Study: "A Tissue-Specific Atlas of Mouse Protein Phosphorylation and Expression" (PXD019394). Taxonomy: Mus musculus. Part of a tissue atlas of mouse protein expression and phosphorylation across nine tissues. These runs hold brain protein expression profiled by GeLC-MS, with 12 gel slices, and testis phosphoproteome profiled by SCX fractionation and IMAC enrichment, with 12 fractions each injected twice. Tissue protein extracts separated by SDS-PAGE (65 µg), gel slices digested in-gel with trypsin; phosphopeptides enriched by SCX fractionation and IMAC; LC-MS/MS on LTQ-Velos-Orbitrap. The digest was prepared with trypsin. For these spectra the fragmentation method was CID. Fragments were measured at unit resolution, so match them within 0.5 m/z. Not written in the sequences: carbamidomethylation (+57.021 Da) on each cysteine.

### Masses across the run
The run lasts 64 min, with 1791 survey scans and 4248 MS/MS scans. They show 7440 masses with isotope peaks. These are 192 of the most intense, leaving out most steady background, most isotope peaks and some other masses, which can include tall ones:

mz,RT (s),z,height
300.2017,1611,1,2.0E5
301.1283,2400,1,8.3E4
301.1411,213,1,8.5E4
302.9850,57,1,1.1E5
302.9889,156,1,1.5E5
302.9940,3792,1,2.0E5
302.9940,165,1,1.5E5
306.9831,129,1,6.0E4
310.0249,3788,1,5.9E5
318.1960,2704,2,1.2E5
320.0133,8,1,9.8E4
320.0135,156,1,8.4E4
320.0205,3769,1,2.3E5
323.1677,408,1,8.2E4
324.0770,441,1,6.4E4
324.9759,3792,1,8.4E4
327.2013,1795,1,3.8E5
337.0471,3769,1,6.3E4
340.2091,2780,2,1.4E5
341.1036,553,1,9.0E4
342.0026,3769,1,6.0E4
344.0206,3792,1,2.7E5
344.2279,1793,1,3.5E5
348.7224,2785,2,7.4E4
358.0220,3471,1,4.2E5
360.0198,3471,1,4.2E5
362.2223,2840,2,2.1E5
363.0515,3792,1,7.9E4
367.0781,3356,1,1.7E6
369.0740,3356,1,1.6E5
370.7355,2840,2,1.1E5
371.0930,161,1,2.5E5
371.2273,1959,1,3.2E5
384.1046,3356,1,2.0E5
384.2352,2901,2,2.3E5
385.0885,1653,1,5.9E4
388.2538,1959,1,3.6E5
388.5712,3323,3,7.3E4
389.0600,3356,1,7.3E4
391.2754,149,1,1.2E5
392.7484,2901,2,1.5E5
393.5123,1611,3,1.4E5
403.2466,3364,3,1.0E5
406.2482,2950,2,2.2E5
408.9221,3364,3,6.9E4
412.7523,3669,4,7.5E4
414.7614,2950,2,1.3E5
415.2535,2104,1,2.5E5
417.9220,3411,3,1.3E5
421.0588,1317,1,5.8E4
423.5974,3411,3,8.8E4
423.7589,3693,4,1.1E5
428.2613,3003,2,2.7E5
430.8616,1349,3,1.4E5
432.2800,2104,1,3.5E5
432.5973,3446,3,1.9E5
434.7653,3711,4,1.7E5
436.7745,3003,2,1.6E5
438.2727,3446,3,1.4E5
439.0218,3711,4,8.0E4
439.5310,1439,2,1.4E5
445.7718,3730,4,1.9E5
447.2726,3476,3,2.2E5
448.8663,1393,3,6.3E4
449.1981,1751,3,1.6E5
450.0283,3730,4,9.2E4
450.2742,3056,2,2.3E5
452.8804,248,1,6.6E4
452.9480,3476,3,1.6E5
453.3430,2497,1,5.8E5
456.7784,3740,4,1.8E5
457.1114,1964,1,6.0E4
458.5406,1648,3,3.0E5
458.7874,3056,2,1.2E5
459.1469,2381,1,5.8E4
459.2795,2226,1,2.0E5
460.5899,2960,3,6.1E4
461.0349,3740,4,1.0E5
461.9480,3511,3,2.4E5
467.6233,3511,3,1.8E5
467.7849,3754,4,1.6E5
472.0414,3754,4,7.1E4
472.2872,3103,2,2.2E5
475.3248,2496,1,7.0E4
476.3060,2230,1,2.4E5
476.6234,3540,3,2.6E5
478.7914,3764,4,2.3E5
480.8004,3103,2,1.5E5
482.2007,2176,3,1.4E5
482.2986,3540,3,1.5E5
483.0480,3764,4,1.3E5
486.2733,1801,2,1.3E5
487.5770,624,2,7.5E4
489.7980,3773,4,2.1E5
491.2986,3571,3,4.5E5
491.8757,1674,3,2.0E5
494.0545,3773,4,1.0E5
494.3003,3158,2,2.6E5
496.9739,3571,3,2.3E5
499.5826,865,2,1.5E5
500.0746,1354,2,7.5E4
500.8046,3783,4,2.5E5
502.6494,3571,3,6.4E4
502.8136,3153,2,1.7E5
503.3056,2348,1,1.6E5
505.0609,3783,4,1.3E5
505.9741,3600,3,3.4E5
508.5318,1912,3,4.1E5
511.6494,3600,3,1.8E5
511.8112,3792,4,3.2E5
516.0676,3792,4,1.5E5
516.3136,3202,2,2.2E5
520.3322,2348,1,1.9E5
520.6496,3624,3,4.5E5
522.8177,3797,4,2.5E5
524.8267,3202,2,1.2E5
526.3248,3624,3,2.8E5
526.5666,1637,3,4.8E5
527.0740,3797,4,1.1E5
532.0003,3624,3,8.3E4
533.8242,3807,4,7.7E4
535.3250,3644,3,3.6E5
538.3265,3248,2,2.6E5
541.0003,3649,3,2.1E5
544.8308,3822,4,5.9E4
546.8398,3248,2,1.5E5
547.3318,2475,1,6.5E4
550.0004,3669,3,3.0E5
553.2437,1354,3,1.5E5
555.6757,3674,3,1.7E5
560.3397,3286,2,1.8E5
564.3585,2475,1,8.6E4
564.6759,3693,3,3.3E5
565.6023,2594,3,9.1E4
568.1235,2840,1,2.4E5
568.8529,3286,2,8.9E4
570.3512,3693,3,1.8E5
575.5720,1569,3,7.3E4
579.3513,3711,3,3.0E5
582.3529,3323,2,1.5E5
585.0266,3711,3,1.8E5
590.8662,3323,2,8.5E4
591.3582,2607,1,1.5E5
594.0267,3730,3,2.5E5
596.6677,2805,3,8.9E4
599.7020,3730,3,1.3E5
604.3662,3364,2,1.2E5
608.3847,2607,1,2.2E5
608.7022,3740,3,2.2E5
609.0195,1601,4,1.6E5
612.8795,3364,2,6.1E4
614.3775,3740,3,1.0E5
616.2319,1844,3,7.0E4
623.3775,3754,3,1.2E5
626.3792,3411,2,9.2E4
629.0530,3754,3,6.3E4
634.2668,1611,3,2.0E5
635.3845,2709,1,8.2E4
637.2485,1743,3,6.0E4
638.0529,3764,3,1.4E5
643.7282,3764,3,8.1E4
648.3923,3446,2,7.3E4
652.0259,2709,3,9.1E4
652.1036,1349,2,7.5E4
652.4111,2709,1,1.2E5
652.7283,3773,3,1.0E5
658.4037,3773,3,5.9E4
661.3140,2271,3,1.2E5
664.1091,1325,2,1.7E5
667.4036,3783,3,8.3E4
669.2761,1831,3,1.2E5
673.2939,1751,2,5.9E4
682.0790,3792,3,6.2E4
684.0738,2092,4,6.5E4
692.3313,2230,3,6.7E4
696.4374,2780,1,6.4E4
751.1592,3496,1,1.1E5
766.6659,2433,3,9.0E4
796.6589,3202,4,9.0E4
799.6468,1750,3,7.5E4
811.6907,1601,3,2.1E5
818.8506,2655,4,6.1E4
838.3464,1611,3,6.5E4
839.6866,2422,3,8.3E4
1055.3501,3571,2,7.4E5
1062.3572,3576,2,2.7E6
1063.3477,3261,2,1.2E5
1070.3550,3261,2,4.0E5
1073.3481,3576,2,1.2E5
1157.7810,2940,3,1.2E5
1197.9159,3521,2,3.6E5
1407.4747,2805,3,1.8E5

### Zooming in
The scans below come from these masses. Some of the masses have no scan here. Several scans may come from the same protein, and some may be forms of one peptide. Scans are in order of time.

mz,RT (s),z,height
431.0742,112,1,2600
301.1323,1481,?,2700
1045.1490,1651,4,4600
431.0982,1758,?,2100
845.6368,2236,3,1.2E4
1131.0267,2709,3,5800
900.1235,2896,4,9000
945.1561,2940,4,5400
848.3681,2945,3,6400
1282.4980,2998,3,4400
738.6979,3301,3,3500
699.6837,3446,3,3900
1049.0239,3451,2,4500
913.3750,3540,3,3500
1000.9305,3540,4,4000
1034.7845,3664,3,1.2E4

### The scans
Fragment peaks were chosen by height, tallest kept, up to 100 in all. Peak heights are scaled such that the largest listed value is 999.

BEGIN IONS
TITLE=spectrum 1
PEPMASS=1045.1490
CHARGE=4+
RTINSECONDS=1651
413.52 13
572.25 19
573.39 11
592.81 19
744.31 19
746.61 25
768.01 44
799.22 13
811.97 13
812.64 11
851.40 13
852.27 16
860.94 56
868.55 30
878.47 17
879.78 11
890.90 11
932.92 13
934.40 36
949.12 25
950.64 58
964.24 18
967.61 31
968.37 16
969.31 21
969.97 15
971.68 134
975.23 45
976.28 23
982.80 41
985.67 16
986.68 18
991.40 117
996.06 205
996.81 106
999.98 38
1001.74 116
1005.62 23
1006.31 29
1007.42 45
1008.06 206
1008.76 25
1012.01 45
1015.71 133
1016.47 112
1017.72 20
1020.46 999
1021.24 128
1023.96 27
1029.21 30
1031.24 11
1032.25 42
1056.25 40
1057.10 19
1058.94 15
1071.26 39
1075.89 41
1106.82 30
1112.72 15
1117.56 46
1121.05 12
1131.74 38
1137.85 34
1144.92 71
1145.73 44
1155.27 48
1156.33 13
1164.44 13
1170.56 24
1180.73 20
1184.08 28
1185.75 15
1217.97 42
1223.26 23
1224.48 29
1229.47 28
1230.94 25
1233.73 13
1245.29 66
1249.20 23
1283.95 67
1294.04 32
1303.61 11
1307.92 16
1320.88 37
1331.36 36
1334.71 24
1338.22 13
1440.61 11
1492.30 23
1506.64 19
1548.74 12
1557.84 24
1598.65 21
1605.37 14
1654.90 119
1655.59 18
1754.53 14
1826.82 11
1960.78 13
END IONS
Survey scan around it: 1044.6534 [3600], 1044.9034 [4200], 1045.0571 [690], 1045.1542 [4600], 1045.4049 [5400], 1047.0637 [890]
ID: unknown

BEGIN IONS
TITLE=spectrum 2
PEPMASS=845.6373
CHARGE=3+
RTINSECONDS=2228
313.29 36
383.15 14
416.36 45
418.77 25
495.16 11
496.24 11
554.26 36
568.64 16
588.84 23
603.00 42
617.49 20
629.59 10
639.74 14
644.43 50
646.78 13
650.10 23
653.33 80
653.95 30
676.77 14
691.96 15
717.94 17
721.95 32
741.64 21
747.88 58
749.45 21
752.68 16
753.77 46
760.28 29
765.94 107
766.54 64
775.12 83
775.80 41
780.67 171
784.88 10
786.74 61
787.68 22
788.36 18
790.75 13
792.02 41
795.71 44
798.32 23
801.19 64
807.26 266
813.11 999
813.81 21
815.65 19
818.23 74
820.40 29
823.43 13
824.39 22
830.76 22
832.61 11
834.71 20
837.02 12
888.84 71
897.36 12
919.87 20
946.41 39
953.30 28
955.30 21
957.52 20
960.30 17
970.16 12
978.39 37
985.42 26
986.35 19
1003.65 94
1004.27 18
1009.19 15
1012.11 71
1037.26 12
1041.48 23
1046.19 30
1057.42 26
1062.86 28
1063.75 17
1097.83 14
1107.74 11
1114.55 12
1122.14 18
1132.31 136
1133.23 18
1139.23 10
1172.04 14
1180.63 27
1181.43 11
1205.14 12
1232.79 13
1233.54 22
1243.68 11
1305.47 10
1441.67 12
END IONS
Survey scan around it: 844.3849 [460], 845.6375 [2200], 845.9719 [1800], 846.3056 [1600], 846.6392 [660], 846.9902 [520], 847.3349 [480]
ID: RRTS[Phospho]S[Phospho]DDES[Phospho]EEDEDDLLQR
Match confidence: weak, 50%
Close rivals: RRT[Phospho]S[Phospho]SDDES[Phospho]EEDEDDLLQR (very weak, 25%); RRT[Phospho]SS[Phospho]DDES[Phospho]EEDEDDLLQR (very weak, 20%)
The site of the modification is ambiguous.
From: U3 small nucleolar RNA-associated protein 18 homolog (Utp18, Q5SSI6)
Explained peaks, assuming the first: 313.29 b2, 416.36 y3, 554.26 b8^2+, 588.84 b9-H3PO4^2+, 644.43 y5, 653.33 b10-H3PO4^2+, 775.12 b12-H3PO4^2+, 813.11 parent-H3PO4^3+, 824.39 b12^2+, 888.84 b13^2+, 946.41 b14^2+, 978.39 b7, 1003.65 y8, 1062.86 y17-H3PO4^2+, 1132.31 b18-H3PO4^2+ or y9, 1305.47 b10-H3PO4

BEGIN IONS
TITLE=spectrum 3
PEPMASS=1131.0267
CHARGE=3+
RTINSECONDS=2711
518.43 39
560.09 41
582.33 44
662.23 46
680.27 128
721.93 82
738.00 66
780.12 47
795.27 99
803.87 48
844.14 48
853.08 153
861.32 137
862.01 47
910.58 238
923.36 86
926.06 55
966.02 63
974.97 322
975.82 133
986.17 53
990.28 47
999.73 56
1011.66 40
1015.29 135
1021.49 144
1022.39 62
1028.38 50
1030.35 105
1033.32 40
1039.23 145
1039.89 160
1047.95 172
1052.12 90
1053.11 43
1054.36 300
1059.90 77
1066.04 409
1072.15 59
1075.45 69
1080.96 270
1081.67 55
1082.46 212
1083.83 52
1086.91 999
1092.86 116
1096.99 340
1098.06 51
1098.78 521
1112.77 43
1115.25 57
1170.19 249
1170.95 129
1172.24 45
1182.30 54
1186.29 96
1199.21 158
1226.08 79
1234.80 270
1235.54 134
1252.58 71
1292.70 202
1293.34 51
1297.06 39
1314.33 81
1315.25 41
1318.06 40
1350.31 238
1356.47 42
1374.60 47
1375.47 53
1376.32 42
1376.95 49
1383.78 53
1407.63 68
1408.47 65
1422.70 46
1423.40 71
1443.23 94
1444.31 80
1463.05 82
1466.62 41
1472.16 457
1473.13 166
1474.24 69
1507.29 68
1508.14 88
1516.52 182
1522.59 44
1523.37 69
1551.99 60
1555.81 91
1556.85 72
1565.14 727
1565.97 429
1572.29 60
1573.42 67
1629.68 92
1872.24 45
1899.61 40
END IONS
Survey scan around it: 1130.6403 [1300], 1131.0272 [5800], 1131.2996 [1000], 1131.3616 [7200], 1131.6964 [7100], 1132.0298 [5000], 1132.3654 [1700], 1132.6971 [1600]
ID: SKAIHS[Phospho]S[Phospho]DEDEDDDDEEDFEDDDEWED
Match confidence: very weak, 35%
Close rivals: S[Phospho]KAIHS[Phospho]SDEDEDDDDEEDFEDDDEWED (very weak, 30%); S[Phospho]KAIHSS[Phospho]DEDEDDDDEEDFEDDDEWED (very weak, 30%)
The site of the modification is ambiguous.
From: Actin nucleation-promoting factor WASL (Wasl, Q91YD9)
Explained peaks, assuming the first: 680.27 b11^2+, 795.27 b13^2+, 803.87 b14-H3PO4^2+, 853.08 b14^2+, 861.32 b15-H3PO4^2+, 910.58 b15^2+, 923.36 y7, 926.06 b16-H3PO4^2+, 974.97 b16^2+, 990.28 b17-H3PO4^2+, 1030.35 b17-H2O^2+, 1039.23 b17^2+, 1047.95 b18-H3PO4^2+, 1052.12 y8, 1053.11 y8 M+1, 1054.36 b26-H3PO4^3+, 1086.91 b26^3+, 1096.99 b18^2+, 1098.78 parent-H3PO4^3+, 1115.25 b9, 1170.19 b19^2+, 1186.29 b20-H3PO4^2+, 1199.21 y9, 1234.80 b20^2+, 1292.70 b21^2+, 1314.33 y10, 1315.25 y10 M+1, 1350.31 b22^2+, 1407.63 b23^2+, 1443.23 y11, 1444.31 y11 M+1, 1463.05 b24-H2O^2+, 1472.16 b24^2+, 1565.14 b25^2+, 1629.68 b26^2+, 1899.61 y15-H2O

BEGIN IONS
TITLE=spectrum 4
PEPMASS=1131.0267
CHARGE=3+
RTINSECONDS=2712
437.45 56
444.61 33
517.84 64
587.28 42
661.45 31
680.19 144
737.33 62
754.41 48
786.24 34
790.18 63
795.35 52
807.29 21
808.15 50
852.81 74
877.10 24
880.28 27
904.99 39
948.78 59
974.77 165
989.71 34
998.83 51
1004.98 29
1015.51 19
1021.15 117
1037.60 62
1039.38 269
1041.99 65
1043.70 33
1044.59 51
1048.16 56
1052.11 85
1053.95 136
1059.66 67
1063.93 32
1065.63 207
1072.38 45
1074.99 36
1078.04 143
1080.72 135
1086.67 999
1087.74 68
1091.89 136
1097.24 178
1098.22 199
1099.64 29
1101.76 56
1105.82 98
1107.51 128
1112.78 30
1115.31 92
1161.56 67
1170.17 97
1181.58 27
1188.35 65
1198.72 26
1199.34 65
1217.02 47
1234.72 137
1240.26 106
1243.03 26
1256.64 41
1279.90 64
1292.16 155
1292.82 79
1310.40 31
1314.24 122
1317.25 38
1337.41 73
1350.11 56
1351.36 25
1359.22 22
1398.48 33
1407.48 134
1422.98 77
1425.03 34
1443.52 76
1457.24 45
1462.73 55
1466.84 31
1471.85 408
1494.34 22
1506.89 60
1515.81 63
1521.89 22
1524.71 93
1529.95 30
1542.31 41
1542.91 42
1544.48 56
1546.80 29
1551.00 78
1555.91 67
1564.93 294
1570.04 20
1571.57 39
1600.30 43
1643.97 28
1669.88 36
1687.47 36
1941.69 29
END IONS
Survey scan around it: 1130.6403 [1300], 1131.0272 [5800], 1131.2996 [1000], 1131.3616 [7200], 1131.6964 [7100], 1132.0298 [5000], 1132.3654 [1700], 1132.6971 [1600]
ID: SKAIHS[Phospho]S[Phospho]DEDEDDDDEEDFEDDDEWED
Match confidence: very weak, 35%
Close rivals: S[Phospho]KAIHSS[Phospho]DEDEDDDDEEDFEDDDEWED (very weak, 30%); S[Phospho]KAIHS[Phospho]SDEDEDDDDEEDFEDDDEWED (very weak, 30%)
The site of the modification is ambiguous.
From: Actin nucleation-promoting factor WASL (Wasl, Q91YD9)
Explained peaks, assuming the first: 444.61 b8-H3PO4^2+, 680.19 b11^2+, 790.18 y6-H2O, 795.35 b13^2+, 808.15 y6, 852.81 b14^2+, 974.77 b16^2+, 1039.38 b17^2+, 1052.11 y8, 1053.95 b26-H3PO4^3+, 1086.67 b26^3+, 1097.24 b9-H2O or b18^2+, 1115.31 b9, 1170.17 b19^2+, 1199.34 y9, 1234.72 b20^2+, 1292.16 b21^2+, 1314.24 y10, 1359.22 b11, 1407.48 b23^2+, 1422.98 b24-H3PO4^2+, 1443.52 y11, 1471.85 b24^2+, 1515.81 b25-H3PO4^2+, 1564.93 b25^2+, 1687.47 y13

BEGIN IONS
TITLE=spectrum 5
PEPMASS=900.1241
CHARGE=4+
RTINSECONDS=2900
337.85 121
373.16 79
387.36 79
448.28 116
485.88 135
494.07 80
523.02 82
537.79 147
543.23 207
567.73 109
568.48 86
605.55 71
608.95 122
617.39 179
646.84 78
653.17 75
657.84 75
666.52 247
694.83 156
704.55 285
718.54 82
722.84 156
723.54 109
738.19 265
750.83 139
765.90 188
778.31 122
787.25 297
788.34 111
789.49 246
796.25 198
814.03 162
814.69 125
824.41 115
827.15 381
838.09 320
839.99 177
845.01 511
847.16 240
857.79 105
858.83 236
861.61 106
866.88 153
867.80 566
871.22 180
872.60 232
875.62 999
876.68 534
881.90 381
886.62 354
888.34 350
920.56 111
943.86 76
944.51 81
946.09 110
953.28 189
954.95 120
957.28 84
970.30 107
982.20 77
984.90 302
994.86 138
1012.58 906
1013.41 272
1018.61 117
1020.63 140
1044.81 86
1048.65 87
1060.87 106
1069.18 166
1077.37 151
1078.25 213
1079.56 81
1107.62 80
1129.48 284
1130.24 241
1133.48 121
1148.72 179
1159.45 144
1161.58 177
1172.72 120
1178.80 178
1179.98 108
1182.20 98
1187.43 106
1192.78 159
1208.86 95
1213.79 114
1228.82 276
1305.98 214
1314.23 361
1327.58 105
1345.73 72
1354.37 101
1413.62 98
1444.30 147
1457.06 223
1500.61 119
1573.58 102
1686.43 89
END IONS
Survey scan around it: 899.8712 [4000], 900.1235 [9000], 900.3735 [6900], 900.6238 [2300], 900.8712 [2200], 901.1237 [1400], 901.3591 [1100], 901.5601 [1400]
ID: HGS[Phospho]S[Phospho]RSVVDMDLEDTDDGDDNAPLFYQPGKR with an M+1 precursor
Match confidence: very weak, 35%
Close rivals: HGS[Phospho]SRS[Phospho]VVDMDLEDTDDGDDNAPLFYQPGKR with an M+1 precursor (very weak, 30%); HGSS[Phospho]RS[Phospho]VVDMDLEDTDDGDDNAPLFYQPGKR with an M+1 precursor (very weak, 30%)
The site of the modification is ambiguous.
From: E3 ubiquitin-protein ligase UBR5 (Ubr5, Q80TP3)
Explained peaks, assuming the first: 337.85 b6-H3PO4^2+, 387.36 b7-H3PO4^2+, 448.28 y7^2+, 485.88 b8^2+, 494.07 b9-H3PO4^2+, 543.23 b9^2+, 608.95 b10^2+, 617.39 b11-H3PO4^2+, 666.52 b11^2+, 718.54 y19^3+, 722.84 b12^2+, 787.25 b13^2+, 789.49 y14^2+, 838.09 y22^3+ or y15-H2O^2+, 845.01 b14^2+, 847.16 y15^2+, 871.22 b7, 875.62 parent-H3PO4^4+, 886.62 b15-H2O^2+, 943.86 b16-H2O^2+, 953.28 b8-NH3 or b16^2+, 954.95 y17^2+, 970.30 b8, 1012.58 y18^2+, 1077.37 y19^2+, 1133.48 y20^2+, 1314.23 y23^2+, 1413.62 y25^2+, 1573.58 b13

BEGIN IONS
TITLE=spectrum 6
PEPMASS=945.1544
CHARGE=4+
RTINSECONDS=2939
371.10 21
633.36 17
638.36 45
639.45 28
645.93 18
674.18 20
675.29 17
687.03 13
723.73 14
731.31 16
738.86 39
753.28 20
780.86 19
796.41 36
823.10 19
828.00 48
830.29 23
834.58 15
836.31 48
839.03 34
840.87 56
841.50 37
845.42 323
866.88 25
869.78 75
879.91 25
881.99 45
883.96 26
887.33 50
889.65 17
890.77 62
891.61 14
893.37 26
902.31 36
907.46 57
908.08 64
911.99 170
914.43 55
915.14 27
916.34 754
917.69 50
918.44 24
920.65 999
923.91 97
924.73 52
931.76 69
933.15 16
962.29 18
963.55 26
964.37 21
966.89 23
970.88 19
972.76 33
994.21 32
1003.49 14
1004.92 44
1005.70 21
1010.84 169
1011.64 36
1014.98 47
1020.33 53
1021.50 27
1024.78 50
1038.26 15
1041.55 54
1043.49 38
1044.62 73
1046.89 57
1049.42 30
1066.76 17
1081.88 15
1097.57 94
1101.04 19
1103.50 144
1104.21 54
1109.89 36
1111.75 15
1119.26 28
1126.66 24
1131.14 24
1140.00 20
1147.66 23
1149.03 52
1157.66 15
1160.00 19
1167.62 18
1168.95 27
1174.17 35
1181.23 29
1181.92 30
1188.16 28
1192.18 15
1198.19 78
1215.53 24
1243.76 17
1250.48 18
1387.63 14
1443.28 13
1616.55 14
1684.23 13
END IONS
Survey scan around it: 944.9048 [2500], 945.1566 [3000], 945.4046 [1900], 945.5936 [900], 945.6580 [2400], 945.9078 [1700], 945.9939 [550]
ID: WDS[Phospho]YDNFSGHREDGMEEVVGHTQGPLDGSLYAK with an M+1 precursor
Match confidence: weak, 50%
Close rivals: WDSYDNFS[Phospho]GHREDGMEEVVGHTQGPLDGSLYAK with an M+1 precursor (weak, 40%)
The site of the modification is ambiguous.
From: Tensin-1 (Tns1, E9Q0S6)
Explained peaks, assuming the first: 371.10 b3-H3PO4, 638.36 y6, 738.86 b12-H3PO4^2+, 796.41 b13-H3PO4^2+, 845.42 b13^2+, 920.65 parent-H3PO4^4+, 923.91 y26^3+, 963.55 y9, 1010.84 y28^3+, 1044.62 y20^2+, 1097.57 y30-H2O^3+, 1103.50 y30^3+, 1215.53 b21-H3PO4^2+

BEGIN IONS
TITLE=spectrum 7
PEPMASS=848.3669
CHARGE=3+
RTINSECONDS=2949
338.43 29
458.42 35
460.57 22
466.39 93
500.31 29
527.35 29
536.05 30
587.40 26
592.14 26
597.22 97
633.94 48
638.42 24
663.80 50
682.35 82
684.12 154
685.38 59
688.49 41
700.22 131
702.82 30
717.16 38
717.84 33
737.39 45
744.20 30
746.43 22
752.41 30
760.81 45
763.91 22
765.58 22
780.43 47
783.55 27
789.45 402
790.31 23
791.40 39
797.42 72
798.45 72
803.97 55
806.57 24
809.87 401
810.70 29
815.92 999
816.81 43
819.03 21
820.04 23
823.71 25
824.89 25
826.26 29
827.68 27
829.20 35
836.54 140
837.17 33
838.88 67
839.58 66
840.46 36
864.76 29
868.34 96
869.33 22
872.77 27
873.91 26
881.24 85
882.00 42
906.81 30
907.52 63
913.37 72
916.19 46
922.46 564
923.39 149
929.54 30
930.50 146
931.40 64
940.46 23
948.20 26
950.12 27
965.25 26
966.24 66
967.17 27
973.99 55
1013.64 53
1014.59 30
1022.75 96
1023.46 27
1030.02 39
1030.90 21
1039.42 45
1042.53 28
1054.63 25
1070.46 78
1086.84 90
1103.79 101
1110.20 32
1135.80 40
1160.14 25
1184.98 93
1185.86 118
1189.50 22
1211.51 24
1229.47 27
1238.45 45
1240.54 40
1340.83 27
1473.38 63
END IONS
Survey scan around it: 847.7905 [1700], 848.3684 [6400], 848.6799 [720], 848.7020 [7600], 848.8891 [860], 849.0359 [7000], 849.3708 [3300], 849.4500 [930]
ID: NGSLQSLS[Phospho]VGSS[Phospho]PVGSEISMQYR
Match confidence: moderate, 65%
Close rivals: NGSLQS[Phospho]LSVGSS[Phospho]PVGSEISMQYR (very weak, 15%); NGSLQSLS[Phospho]VGS[Phospho]SPVGSEISMQYR (very weak, 10%)
The site of the modification is ambiguous.
From: Protein AF-10 (Mllt10, O54826)
Explained peaks, assuming the first: 466.39 y3, 500.31 b5, 597.22 y4, 682.35 b7-H2O, 684.12 y5, 700.22 b7, 789.45 y14^2+, 797.42 y6, 815.92 parent-H3PO4^3+, 838.88 y15^2+, 868.34 b9-H3PO4, 869.33 b9-H3PO4 M+1, 881.24 b18-H3PO4^2+, 922.46 y16^2+, 930.50 b18^2+, 966.24 b9, 967.17 b9 M+1, 1022.75 y18^2+, 1023.46 b10, 1070.46 y9, 1086.84 y19^2+, 1103.79 b21^2+, 1184.98 b22^2+

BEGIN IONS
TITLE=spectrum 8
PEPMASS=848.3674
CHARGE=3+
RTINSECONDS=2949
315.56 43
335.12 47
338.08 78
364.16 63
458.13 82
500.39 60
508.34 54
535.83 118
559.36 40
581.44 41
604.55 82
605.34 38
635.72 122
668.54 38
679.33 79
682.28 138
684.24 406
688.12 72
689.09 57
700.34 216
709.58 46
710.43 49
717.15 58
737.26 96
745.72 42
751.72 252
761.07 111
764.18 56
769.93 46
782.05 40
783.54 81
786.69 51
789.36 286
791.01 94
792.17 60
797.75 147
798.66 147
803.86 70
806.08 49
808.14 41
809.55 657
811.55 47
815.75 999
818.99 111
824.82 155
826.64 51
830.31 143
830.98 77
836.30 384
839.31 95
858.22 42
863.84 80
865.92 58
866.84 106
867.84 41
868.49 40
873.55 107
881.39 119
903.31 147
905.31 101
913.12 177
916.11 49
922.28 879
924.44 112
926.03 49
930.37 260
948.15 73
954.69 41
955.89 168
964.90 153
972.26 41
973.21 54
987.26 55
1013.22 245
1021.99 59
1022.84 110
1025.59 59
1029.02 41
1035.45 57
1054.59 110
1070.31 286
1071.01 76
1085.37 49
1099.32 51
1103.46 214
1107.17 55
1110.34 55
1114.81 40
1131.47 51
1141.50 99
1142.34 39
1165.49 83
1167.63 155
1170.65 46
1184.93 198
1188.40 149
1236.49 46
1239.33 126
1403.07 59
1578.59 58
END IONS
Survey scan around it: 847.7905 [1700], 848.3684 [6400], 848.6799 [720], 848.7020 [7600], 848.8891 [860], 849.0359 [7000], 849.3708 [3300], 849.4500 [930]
ID: NGSLQSLS[Phospho]VGSS[Phospho]PVGSEISMQYR
Match confidence: moderate, 80%
Close rivals: NGSLQSLS[Phospho]VGS[Phospho]SPVGSEISMQYR (very weak, 5%); NGSLQS[Phospho]LSVGSS[Phospho]PVGSEISMQYR (very weak, 5%)
The site of the modification is ambiguous.
From: Protein AF-10 (Mllt10, O54826)
Explained peaks, assuming the first: 338.08 y2, 535.83 y9^2+, 668.54 y12-H3PO4^2+, 682.28 b7-H2O, 684.24 y5, 700.34 b7, 737.26 b14^2+, 751.72 y13-H2O^2+, 761.07 y13^2+, 789.36 y14^2+, 809.55 b16^2+, 815.75 parent-H3PO4^3+, 824.82 b17-H3PO4^2+, 839.31 y15^2+ or a8, 868.49 b9-H3PO4, 873.55 y16-H3PO4^2+ or b17^2+, 881.39 b18-H3PO4^2+, 922.28 y16^2+, 930.37 b18^2+, 964.90 b19-H2O^2+, 1013.22 y8, 1022.84 y18^2+, 1054.59 b21-H3PO4^2+, 1070.31 y9, 1103.46 b21^2+, 1110.34 b11, 1184.93 b22^2+

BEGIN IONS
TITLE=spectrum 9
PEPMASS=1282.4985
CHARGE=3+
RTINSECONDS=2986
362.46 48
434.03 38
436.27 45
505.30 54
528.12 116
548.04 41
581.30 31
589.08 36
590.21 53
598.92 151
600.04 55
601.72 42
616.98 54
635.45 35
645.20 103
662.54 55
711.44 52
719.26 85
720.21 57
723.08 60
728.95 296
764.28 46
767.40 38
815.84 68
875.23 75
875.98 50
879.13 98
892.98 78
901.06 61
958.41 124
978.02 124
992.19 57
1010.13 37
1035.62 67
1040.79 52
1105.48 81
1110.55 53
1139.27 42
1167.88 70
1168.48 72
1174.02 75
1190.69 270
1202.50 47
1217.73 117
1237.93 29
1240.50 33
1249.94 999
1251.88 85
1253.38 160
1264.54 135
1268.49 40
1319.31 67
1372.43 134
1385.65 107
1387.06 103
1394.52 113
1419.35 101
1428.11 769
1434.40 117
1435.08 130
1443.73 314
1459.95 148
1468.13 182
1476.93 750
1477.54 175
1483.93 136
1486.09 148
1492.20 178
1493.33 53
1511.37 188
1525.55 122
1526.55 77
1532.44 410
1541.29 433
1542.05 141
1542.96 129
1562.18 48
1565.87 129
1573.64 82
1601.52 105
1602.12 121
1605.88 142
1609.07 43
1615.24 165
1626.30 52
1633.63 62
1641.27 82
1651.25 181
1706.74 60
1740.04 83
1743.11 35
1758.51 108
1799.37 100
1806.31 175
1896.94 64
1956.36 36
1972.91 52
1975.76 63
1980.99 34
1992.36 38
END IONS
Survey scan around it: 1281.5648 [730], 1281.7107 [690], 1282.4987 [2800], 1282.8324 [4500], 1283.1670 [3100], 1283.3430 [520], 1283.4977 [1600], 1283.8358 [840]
ID: ETDEAAFEPDYNES[Phospho]DS[Phospho]ESNVS[Phospho]VKEEEAVASISK
Match confidence: weak, 50%
Close rivals: ETDEAAFEPDYNES[Phospho]DS[Phospho]ES[Phospho]NVSVKEEEAVASISK (very weak, 25%); ETDEAAFEPDYNES[Phospho]DSES[Phospho]NVS[Phospho]VKEEEAVASISK (very weak, 15%)
The site of the modification is ambiguous.
From: E3 ubiquitin-protein ligase RBBP6 (Rbbp6, P97868)
Explained peaks, assuming the first: 505.30 y5, 528.12 b5-H2O, 728.95 y13^2+, 764.28 b7, 879.13 y16^2+, 978.02 y18-H3PO4^2+, 1035.62 y19-H3PO4^2+, 1105.48 b10, 1190.69 y11, 1249.94 parent-H3PO4^3+, 1268.49 b11, 1428.11 y25-H3PO4^2+ or y24^2+, 1468.13 y25-H2O^2+, 1476.93 y25^2+, 1511.37 b13, 1532.44 y26-H2O^2+, 1541.29 y26^2+, 1615.24 y27^2+, 1706.74 b29^2+, 1799.37 y31-H2O^2+

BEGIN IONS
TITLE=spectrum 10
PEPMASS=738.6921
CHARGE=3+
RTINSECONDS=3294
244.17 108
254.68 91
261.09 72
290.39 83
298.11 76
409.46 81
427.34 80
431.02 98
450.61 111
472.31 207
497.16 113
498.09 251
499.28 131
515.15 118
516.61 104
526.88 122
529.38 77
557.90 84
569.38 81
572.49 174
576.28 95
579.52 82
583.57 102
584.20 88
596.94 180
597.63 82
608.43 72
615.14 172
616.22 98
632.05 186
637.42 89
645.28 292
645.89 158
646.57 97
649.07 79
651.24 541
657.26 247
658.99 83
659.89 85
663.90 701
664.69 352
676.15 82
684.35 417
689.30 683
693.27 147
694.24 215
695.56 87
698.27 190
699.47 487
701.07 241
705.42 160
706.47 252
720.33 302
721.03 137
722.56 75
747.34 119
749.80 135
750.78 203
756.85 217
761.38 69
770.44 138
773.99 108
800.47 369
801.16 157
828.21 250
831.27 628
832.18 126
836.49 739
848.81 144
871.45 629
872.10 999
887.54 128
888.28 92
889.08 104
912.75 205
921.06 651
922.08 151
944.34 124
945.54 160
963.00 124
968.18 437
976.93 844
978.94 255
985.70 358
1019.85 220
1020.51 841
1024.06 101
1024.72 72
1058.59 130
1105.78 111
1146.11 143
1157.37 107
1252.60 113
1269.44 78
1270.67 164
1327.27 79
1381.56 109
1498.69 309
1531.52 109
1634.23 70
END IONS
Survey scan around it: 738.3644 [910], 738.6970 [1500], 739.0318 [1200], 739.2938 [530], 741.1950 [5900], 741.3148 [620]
ID: FPQ[Deamidated]VAATGDGPDIIFWAHDR
Match confidence: moderate, 65%
Close rivals: none in contention
From: Maltose/maltodextrin-binding periplasmic protein (malE, P0AEX9, Escherichia coli), if the peptide is right
Explained peaks: 427.34 y3, 498.09 y4, 529.38 y8^2+, 579.52 b12^2+, 608.43 y17-H2O^3+, 615.14 b6, 663.90 y11^2+, 684.35 y5, 698.27 b7-H2O, 749.80 y13^2+, 756.85 b15-H2O^2+, 800.47 y14^2+, 831.27 y6, 832.18 y6 M+1, 871.45 y16^2+, 888.28 b9, 921.06 y17^2+, 944.34 y7, 945.54 b10, 963.00 b18^2+, 985.70 y18^2+, 1020.51 b19^2+, 1157.37 b12, 1252.60 y10-NH3 or b13-H2O, 1269.44 y10, 1270.67 b13, 1498.69 y13

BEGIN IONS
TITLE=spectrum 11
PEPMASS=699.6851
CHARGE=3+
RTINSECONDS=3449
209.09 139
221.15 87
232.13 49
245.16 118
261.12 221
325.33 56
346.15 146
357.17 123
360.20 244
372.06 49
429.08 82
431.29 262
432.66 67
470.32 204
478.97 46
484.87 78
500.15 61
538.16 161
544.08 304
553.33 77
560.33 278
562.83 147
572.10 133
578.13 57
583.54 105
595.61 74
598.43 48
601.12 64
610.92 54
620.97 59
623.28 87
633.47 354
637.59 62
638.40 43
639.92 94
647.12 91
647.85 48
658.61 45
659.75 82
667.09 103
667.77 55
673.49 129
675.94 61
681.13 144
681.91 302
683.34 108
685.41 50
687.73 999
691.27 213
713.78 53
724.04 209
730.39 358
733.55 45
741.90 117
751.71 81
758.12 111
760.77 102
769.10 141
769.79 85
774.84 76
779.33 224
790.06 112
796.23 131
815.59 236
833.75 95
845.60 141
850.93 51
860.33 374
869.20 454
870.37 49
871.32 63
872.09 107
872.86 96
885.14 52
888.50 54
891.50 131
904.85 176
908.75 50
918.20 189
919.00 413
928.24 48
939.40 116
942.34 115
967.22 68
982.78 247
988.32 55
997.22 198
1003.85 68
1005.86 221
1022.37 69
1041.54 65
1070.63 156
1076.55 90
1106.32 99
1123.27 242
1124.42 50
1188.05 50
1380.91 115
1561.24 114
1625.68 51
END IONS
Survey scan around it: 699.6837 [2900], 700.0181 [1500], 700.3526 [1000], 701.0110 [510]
ID: EFLENYLLTDEGLEAVNK
Match confidence: very strong, 99%
Close rivals: none in contention
From: Maltose/maltodextrin-binding periplasmic protein (malE, P0AEX9, Escherichia coli)
Explained peaks: 261.12 y2, 360.20 y3, 431.29 y4, 538.16 y10^2+, 553.33 b9-H2O^2+, 560.33 y5, 610.92 b10-H2O^2+, 633.47 b5, 673.49 y6, 724.04 y13-H2O^2+, 730.39 y7, 769.79 b13^2+, 779.33 b6-NH3, 790.06 y14^2+, 796.23 b6, 833.75 b14^2+, 845.60 y15-H2O^2+, 860.33 b15-H2O^2+, 869.20 b15^2+, 891.50 b7-H2O, 919.00 b16^2+, 1022.37 b8

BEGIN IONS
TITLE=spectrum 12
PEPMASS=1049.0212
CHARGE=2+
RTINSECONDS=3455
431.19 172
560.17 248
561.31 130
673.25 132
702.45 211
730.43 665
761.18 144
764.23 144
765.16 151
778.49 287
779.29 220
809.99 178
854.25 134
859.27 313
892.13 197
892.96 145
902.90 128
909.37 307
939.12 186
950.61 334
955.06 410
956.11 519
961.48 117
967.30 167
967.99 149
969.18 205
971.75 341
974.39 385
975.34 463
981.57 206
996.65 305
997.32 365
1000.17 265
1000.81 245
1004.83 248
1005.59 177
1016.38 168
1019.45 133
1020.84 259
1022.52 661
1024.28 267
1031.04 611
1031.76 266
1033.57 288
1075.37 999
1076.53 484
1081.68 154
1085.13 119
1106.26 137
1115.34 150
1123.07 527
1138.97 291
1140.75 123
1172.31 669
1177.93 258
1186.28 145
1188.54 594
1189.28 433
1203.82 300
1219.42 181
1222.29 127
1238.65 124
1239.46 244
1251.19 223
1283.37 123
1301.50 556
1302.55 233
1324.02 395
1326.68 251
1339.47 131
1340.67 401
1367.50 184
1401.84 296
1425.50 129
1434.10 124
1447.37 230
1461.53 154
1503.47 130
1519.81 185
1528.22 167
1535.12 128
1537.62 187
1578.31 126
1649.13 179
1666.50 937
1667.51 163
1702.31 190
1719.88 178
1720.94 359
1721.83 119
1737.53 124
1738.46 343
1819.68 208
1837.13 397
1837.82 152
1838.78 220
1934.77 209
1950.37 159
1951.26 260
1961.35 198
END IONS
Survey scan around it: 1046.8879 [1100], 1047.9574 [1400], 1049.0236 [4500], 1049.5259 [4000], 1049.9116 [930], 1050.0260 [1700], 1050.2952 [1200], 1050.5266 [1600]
The same neutral mass as scan 11, at another charge and at about the same time. Recurring here: that scan's b8, y4, y5, y6 and y7.
ID: EFLENYLLTDEGLEAVNK
Match confidence: very strong, 99%
Close rivals: none in contention
From: Maltose/maltodextrin-binding periplasmic protein (malE, P0AEX9, Escherichia coli)
Explained peaks: 431.19 y4, 560.17 y5, 673.25 y6, 730.43 y7, 859.27 y8, 909.37 b7, 974.39 y9, 1022.52 b8, 1075.37 y10, 1076.53 y10 M+1, 1188.54 y11, 1238.65 b10, 1301.50 y12, 1302.55 y12 M+1, 1367.50 b11, 1537.62 b13, 1666.50 b14, 1667.51 b14 M+1, 1719.88 b15-H2O

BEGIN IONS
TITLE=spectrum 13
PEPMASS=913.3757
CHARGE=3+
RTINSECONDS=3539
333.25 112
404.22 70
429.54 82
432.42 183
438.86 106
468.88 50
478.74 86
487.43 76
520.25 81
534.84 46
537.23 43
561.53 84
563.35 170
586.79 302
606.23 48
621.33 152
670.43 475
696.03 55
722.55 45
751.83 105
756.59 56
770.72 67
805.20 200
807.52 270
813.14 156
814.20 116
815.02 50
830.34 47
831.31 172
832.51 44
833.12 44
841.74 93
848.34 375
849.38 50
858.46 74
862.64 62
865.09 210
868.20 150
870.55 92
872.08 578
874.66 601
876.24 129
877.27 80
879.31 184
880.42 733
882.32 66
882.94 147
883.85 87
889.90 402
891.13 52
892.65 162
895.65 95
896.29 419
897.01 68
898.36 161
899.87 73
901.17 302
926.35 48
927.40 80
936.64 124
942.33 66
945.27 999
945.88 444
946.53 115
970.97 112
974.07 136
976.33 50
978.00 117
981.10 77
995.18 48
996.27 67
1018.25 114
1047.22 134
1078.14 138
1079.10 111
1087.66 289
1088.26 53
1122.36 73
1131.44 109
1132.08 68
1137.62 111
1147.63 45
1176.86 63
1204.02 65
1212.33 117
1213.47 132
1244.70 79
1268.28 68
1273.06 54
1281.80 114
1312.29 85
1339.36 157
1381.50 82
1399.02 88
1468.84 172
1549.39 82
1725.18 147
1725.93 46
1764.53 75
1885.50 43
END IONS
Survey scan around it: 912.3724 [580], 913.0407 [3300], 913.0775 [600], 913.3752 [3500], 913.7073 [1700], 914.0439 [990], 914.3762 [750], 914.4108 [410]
ID: ALEYSNGIFDCQS[Phospho]PTS[Phospho]PFMGSLR with an M+1 precursor
Match confidence: strong, 85%
Close rivals: ALEYSN[Deamidated]GIFDCQS[Phospho]PTS[Phospho]PFMGSLR (very weak, 15%)
A deamidated peptide is hard to tell from a heavier isotope of the unmodified one.
From: Liprin-beta-1 (Ppfibp1, Q8C8U0)
Explained peaks, assuming the first: 404.22 y7^2+, 432.42 y4, 438.86 y8-H3PO4^2+, 563.35 y5, 586.79 y10^2+, 621.33 y11-H3PO4^2+, 670.43 y11^2+, 807.52 y7, 830.34 b8-H2O, 848.34 b8, 849.38 b8 M+1, 872.08 y14^2+, 880.42 parent-H3PO4^3+, 882.32 b15^2+, 896.29 y15-H3PO4^2+, 945.27 y15^2+, 1087.66 y18^2+, 1176.86 b21-H3PO4^2+, 1212.33 y20^2+, 1273.06 b22-H2O^2+, 1339.36 y11

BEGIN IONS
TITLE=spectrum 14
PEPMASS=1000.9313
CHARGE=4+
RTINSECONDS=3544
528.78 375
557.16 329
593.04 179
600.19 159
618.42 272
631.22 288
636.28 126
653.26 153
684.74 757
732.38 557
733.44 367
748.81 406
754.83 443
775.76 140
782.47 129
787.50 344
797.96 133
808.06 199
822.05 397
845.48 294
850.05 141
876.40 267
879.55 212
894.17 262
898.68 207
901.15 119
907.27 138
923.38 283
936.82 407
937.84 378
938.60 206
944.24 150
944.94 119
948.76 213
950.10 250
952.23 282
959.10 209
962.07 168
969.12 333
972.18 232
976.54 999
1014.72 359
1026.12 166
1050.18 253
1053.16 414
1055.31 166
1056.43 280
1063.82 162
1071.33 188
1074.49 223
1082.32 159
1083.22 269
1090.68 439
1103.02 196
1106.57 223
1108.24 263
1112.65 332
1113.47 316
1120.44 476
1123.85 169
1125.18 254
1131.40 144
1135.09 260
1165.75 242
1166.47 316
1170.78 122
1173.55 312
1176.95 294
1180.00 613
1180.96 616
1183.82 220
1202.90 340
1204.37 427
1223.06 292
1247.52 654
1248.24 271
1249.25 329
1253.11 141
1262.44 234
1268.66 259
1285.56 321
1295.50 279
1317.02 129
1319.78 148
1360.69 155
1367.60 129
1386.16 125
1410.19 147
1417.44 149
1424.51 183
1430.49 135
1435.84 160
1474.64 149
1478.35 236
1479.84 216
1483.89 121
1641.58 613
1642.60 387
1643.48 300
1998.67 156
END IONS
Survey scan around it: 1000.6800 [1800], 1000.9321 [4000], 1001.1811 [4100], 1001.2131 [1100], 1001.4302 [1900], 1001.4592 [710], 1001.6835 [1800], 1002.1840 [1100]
ID: TFQQIQEEEDDDYPGS[Phospho]YS[Phospho]PQDPSAGPLLTEELIK with an M+1 precursor
Match confidence: very weak, 35%
Close rivals: TFQQIQ[Deamidated]EEEDDDYPGS[Phospho]YS[Phospho]PQDPSAGPLLTEELIK (very weak, 20%); TFQQIQEEEDDDYPGSY[Phospho]S[Phospho]PQDPSAGPLLTEELIK with an M+1 precursor (very weak, 20%)
From: Regulation of nuclear pre-mRNA domain-containing protein 1B (Rprd1b, Q9CSU0), if the peptide is right
Explained peaks, assuming the first: 600.19 b5-H2O, 618.42 b5, 631.22 y5, 732.38 y6, 845.48 y7, 976.54 parent-H3PO4^4+, 1014.72 b17-H3PO4^2+, 1063.82 b17^2+, 1103.02 y19^2+, 1112.65 y10, 1131.40 y20^2+ or y21-H3PO4^2+, 1165.75 y11-H2O, 1180.00 y21^2+, 1183.82 y11, 1367.60 y13 or y24-H2O^2+, 1641.58 b13, 1642.60 b13 M+1

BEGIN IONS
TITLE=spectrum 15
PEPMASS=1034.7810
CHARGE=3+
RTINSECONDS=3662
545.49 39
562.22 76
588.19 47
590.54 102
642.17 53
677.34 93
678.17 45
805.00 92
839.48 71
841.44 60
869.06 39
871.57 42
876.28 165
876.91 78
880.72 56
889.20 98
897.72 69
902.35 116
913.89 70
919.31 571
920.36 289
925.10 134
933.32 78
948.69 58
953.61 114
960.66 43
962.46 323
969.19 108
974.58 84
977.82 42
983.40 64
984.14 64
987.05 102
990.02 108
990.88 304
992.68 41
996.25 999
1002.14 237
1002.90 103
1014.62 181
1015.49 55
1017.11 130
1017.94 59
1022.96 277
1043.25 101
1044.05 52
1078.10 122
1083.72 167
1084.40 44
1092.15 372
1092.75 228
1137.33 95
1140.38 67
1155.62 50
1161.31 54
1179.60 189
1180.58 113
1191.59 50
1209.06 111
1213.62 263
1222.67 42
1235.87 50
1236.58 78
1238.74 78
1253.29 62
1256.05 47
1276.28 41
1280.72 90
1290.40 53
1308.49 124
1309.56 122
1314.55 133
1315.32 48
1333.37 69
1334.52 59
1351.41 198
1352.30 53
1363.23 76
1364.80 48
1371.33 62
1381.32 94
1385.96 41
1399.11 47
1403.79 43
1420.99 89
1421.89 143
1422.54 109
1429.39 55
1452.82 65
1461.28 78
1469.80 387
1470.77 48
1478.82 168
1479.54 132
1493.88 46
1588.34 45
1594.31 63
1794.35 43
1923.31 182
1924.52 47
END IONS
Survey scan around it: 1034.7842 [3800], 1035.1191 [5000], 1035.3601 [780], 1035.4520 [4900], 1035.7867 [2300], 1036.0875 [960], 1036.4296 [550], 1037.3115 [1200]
ID: TGSS[Phospho]ICGS[Phospho]LNTLQDSLEFINQDSNTLK
Match confidence: weak, 45%
Close rivals: TGS[Phospho]SICGS[Phospho]LNTLQDSLEFINQDSNTLK (weak, 40%); T[Phospho]GSSICGS[Phospho]LNTLQDSLEFINQDSNTLK (very weak, 5%)
The site of the modification is ambiguous.
From: Folliculin-interacting protein 1 (Fnip1, Q68FD7)
Explained peaks, assuming the first: 562.22 y5, 588.19 b6-H3PO4, 590.54 y10^2+, 677.34 y6, 678.17 y6 M+1, 841.44 b15^2+, 876.28 y15^2+, 897.72 b16^2+, 902.35 y8-NH3, 919.31 y8, 920.36 y8 M+1, 925.10 b9-H3PO4, 962.46 b17^2+, 974.58 y17-H2O^2+, 983.40 y17^2+, 987.05 b18-H3PO4^2+, 1002.14 parent-H3PO4^3+, 1043.25 b19-H3PO4^2+, 1092.15 b19^2+, 1137.33 b10, 1179.60 y10, 1209.06 y21^2+, 1213.62 b21^2+, 1253.29 b12-H3PO4, 1308.49 y11, 1309.56 y11 M+1, 1314.55 b23^2+, 1333.37 b12-H2O, 1334.52 b12-H2O M+1, 1351.41 b12, 1352.30 b12 M+1, 1422.54 b25^2+, 1469.80 b26-H2O^2+, 1478.82 b26^2+, 1479.54 b13

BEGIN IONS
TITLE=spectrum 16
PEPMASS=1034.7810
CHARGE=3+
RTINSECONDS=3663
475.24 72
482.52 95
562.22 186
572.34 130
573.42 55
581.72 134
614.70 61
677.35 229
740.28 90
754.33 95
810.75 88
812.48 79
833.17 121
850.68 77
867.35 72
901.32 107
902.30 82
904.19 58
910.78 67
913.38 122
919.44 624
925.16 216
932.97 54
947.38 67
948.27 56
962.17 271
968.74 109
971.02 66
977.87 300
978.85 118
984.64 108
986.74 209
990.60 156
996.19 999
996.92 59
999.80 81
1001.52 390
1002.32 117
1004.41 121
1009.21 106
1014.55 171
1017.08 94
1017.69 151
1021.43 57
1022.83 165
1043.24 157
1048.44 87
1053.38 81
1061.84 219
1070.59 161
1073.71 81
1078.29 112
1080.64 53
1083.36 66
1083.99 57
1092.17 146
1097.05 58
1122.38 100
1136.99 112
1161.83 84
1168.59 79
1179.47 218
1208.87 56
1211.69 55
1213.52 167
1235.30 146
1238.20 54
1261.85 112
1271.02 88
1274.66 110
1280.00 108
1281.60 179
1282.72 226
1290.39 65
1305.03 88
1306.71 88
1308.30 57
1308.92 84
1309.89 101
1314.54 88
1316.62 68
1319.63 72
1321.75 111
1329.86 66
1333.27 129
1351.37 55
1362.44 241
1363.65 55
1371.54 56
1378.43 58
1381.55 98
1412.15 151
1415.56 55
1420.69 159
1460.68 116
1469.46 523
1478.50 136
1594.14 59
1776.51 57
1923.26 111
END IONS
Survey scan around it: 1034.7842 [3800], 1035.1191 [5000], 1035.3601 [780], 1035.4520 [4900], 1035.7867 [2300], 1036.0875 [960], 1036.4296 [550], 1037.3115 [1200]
ID: TGS[Phospho]S[Phospho]ICGSLNTLQDSLEFINQDSNTLK
Match confidence: very weak, 30%
Close rivals: TGSS[Phospho]ICGS[Phospho]LNTLQDSLEFINQDSNTLK (very weak, 25%); TGS[Phospho]SICGS[Phospho]LNTLQDSLEFINQDSNTLK (very weak, 20%); T[Phospho]GSS[Phospho]ICGSLNTLQDSLEFINQDSNTLK (very weak, 5%)
The site of the modification is ambiguous.
From: Folliculin-interacting protein 1 (Fnip1, Q68FD7), if the peptide is right
Explained peaks, assuming the first: 475.24 y4, 562.22 y5, 677.35 y6, 740.28 b13^2+, 812.48 y14^2+, 867.35 y15-H2O^2+, 901.32 y8-H2O, 913.38 b17-H3PO4^2+, 919.44 y8, 925.16 b9-H3PO4, 932.97 y16^2+, 962.17 b17^2+, 986.74 b18-H3PO4^2+, 1043.24 b19-H3PO4^2+, 1083.36 b19-H2O^2+, 1097.05 y19^2+, 1179.47 y10, 1213.52 b21^2+, 1238.20 b11, 1271.02 b22^2+, 1314.54 b23^2+, 1351.37 b12, 1362.44 b24-H2O^2+, 1371.54 b24^2+, 1381.55 b13-H3PO4, 1469.46 b26-H2O^2+, 1478.50 b26^2+, 1776.51 b16-H2O

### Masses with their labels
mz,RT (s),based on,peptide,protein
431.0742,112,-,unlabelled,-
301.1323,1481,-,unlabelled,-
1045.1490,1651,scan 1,unlabelled,-
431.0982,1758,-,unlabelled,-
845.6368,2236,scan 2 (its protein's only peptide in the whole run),RRTS[Phospho]S[Phospho]DDES[Phospho]EEDEDDLLQR (site uncertain),Utp18 (rests on one peptide)
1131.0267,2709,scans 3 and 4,SKAIHS[Phospho]S[Phospho]DEDEDDDDEEDFEDDDEWED (site uncertain),Wasl
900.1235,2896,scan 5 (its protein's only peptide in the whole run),HGS[Phospho]S[Phospho]RSVVDMDLEDTDDGDDNAPLFYQPGKR with an M+1 precursor (site uncertain),Ubr5 (rests on one peptide)
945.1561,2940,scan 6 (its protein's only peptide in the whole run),WDS[Phospho]YDNFSGHREDGMEEVVGHTQGPLDGSLYAK with an M+1 precursor (site uncertain),Tns1 (rests on one peptide)
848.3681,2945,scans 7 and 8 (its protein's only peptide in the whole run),NGSLQSLS[Phospho]VGSS[Phospho]PVGSEISMQYR (site uncertain),Mllt10 (rests on one peptide)
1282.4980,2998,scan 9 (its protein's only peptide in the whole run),ETDEAAFEPDYNES[Phospho]DS[Phospho]ESNVS[Phospho]VKEEEAVASISK (site uncertain),Rbbp6 (rests on one peptide)
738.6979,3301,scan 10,FPQ[Deamidated]VAATGDGPDIIFWAHDR (uncertain),"malE, if the peptide is right"
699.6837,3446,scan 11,EFLENYLLTDEGLEAVNK,malE
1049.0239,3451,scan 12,EFLENYLLTDEGLEAVNK,malE
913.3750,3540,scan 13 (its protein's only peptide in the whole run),ALEYSNGIFDCQS[Phospho]PTS[Phospho]PFMGSLR with an M+1 precursor,Ppfibp1 (rests on one peptide)
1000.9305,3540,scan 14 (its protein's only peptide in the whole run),TFQQIQEEEDDDYPGS[Phospho]YS[Phospho]PQDPSAGPLLTEELIK with an M+1 precursor (only a guess),"Rprd1b, if the peptide is right (rests on one peptide)"
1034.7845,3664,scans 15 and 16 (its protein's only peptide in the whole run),TGSS[Phospho]ICGS[Phospho]LNTLQDSLEFINQDSNTLK (site uncertain),Fnip1 (rests on one peptide)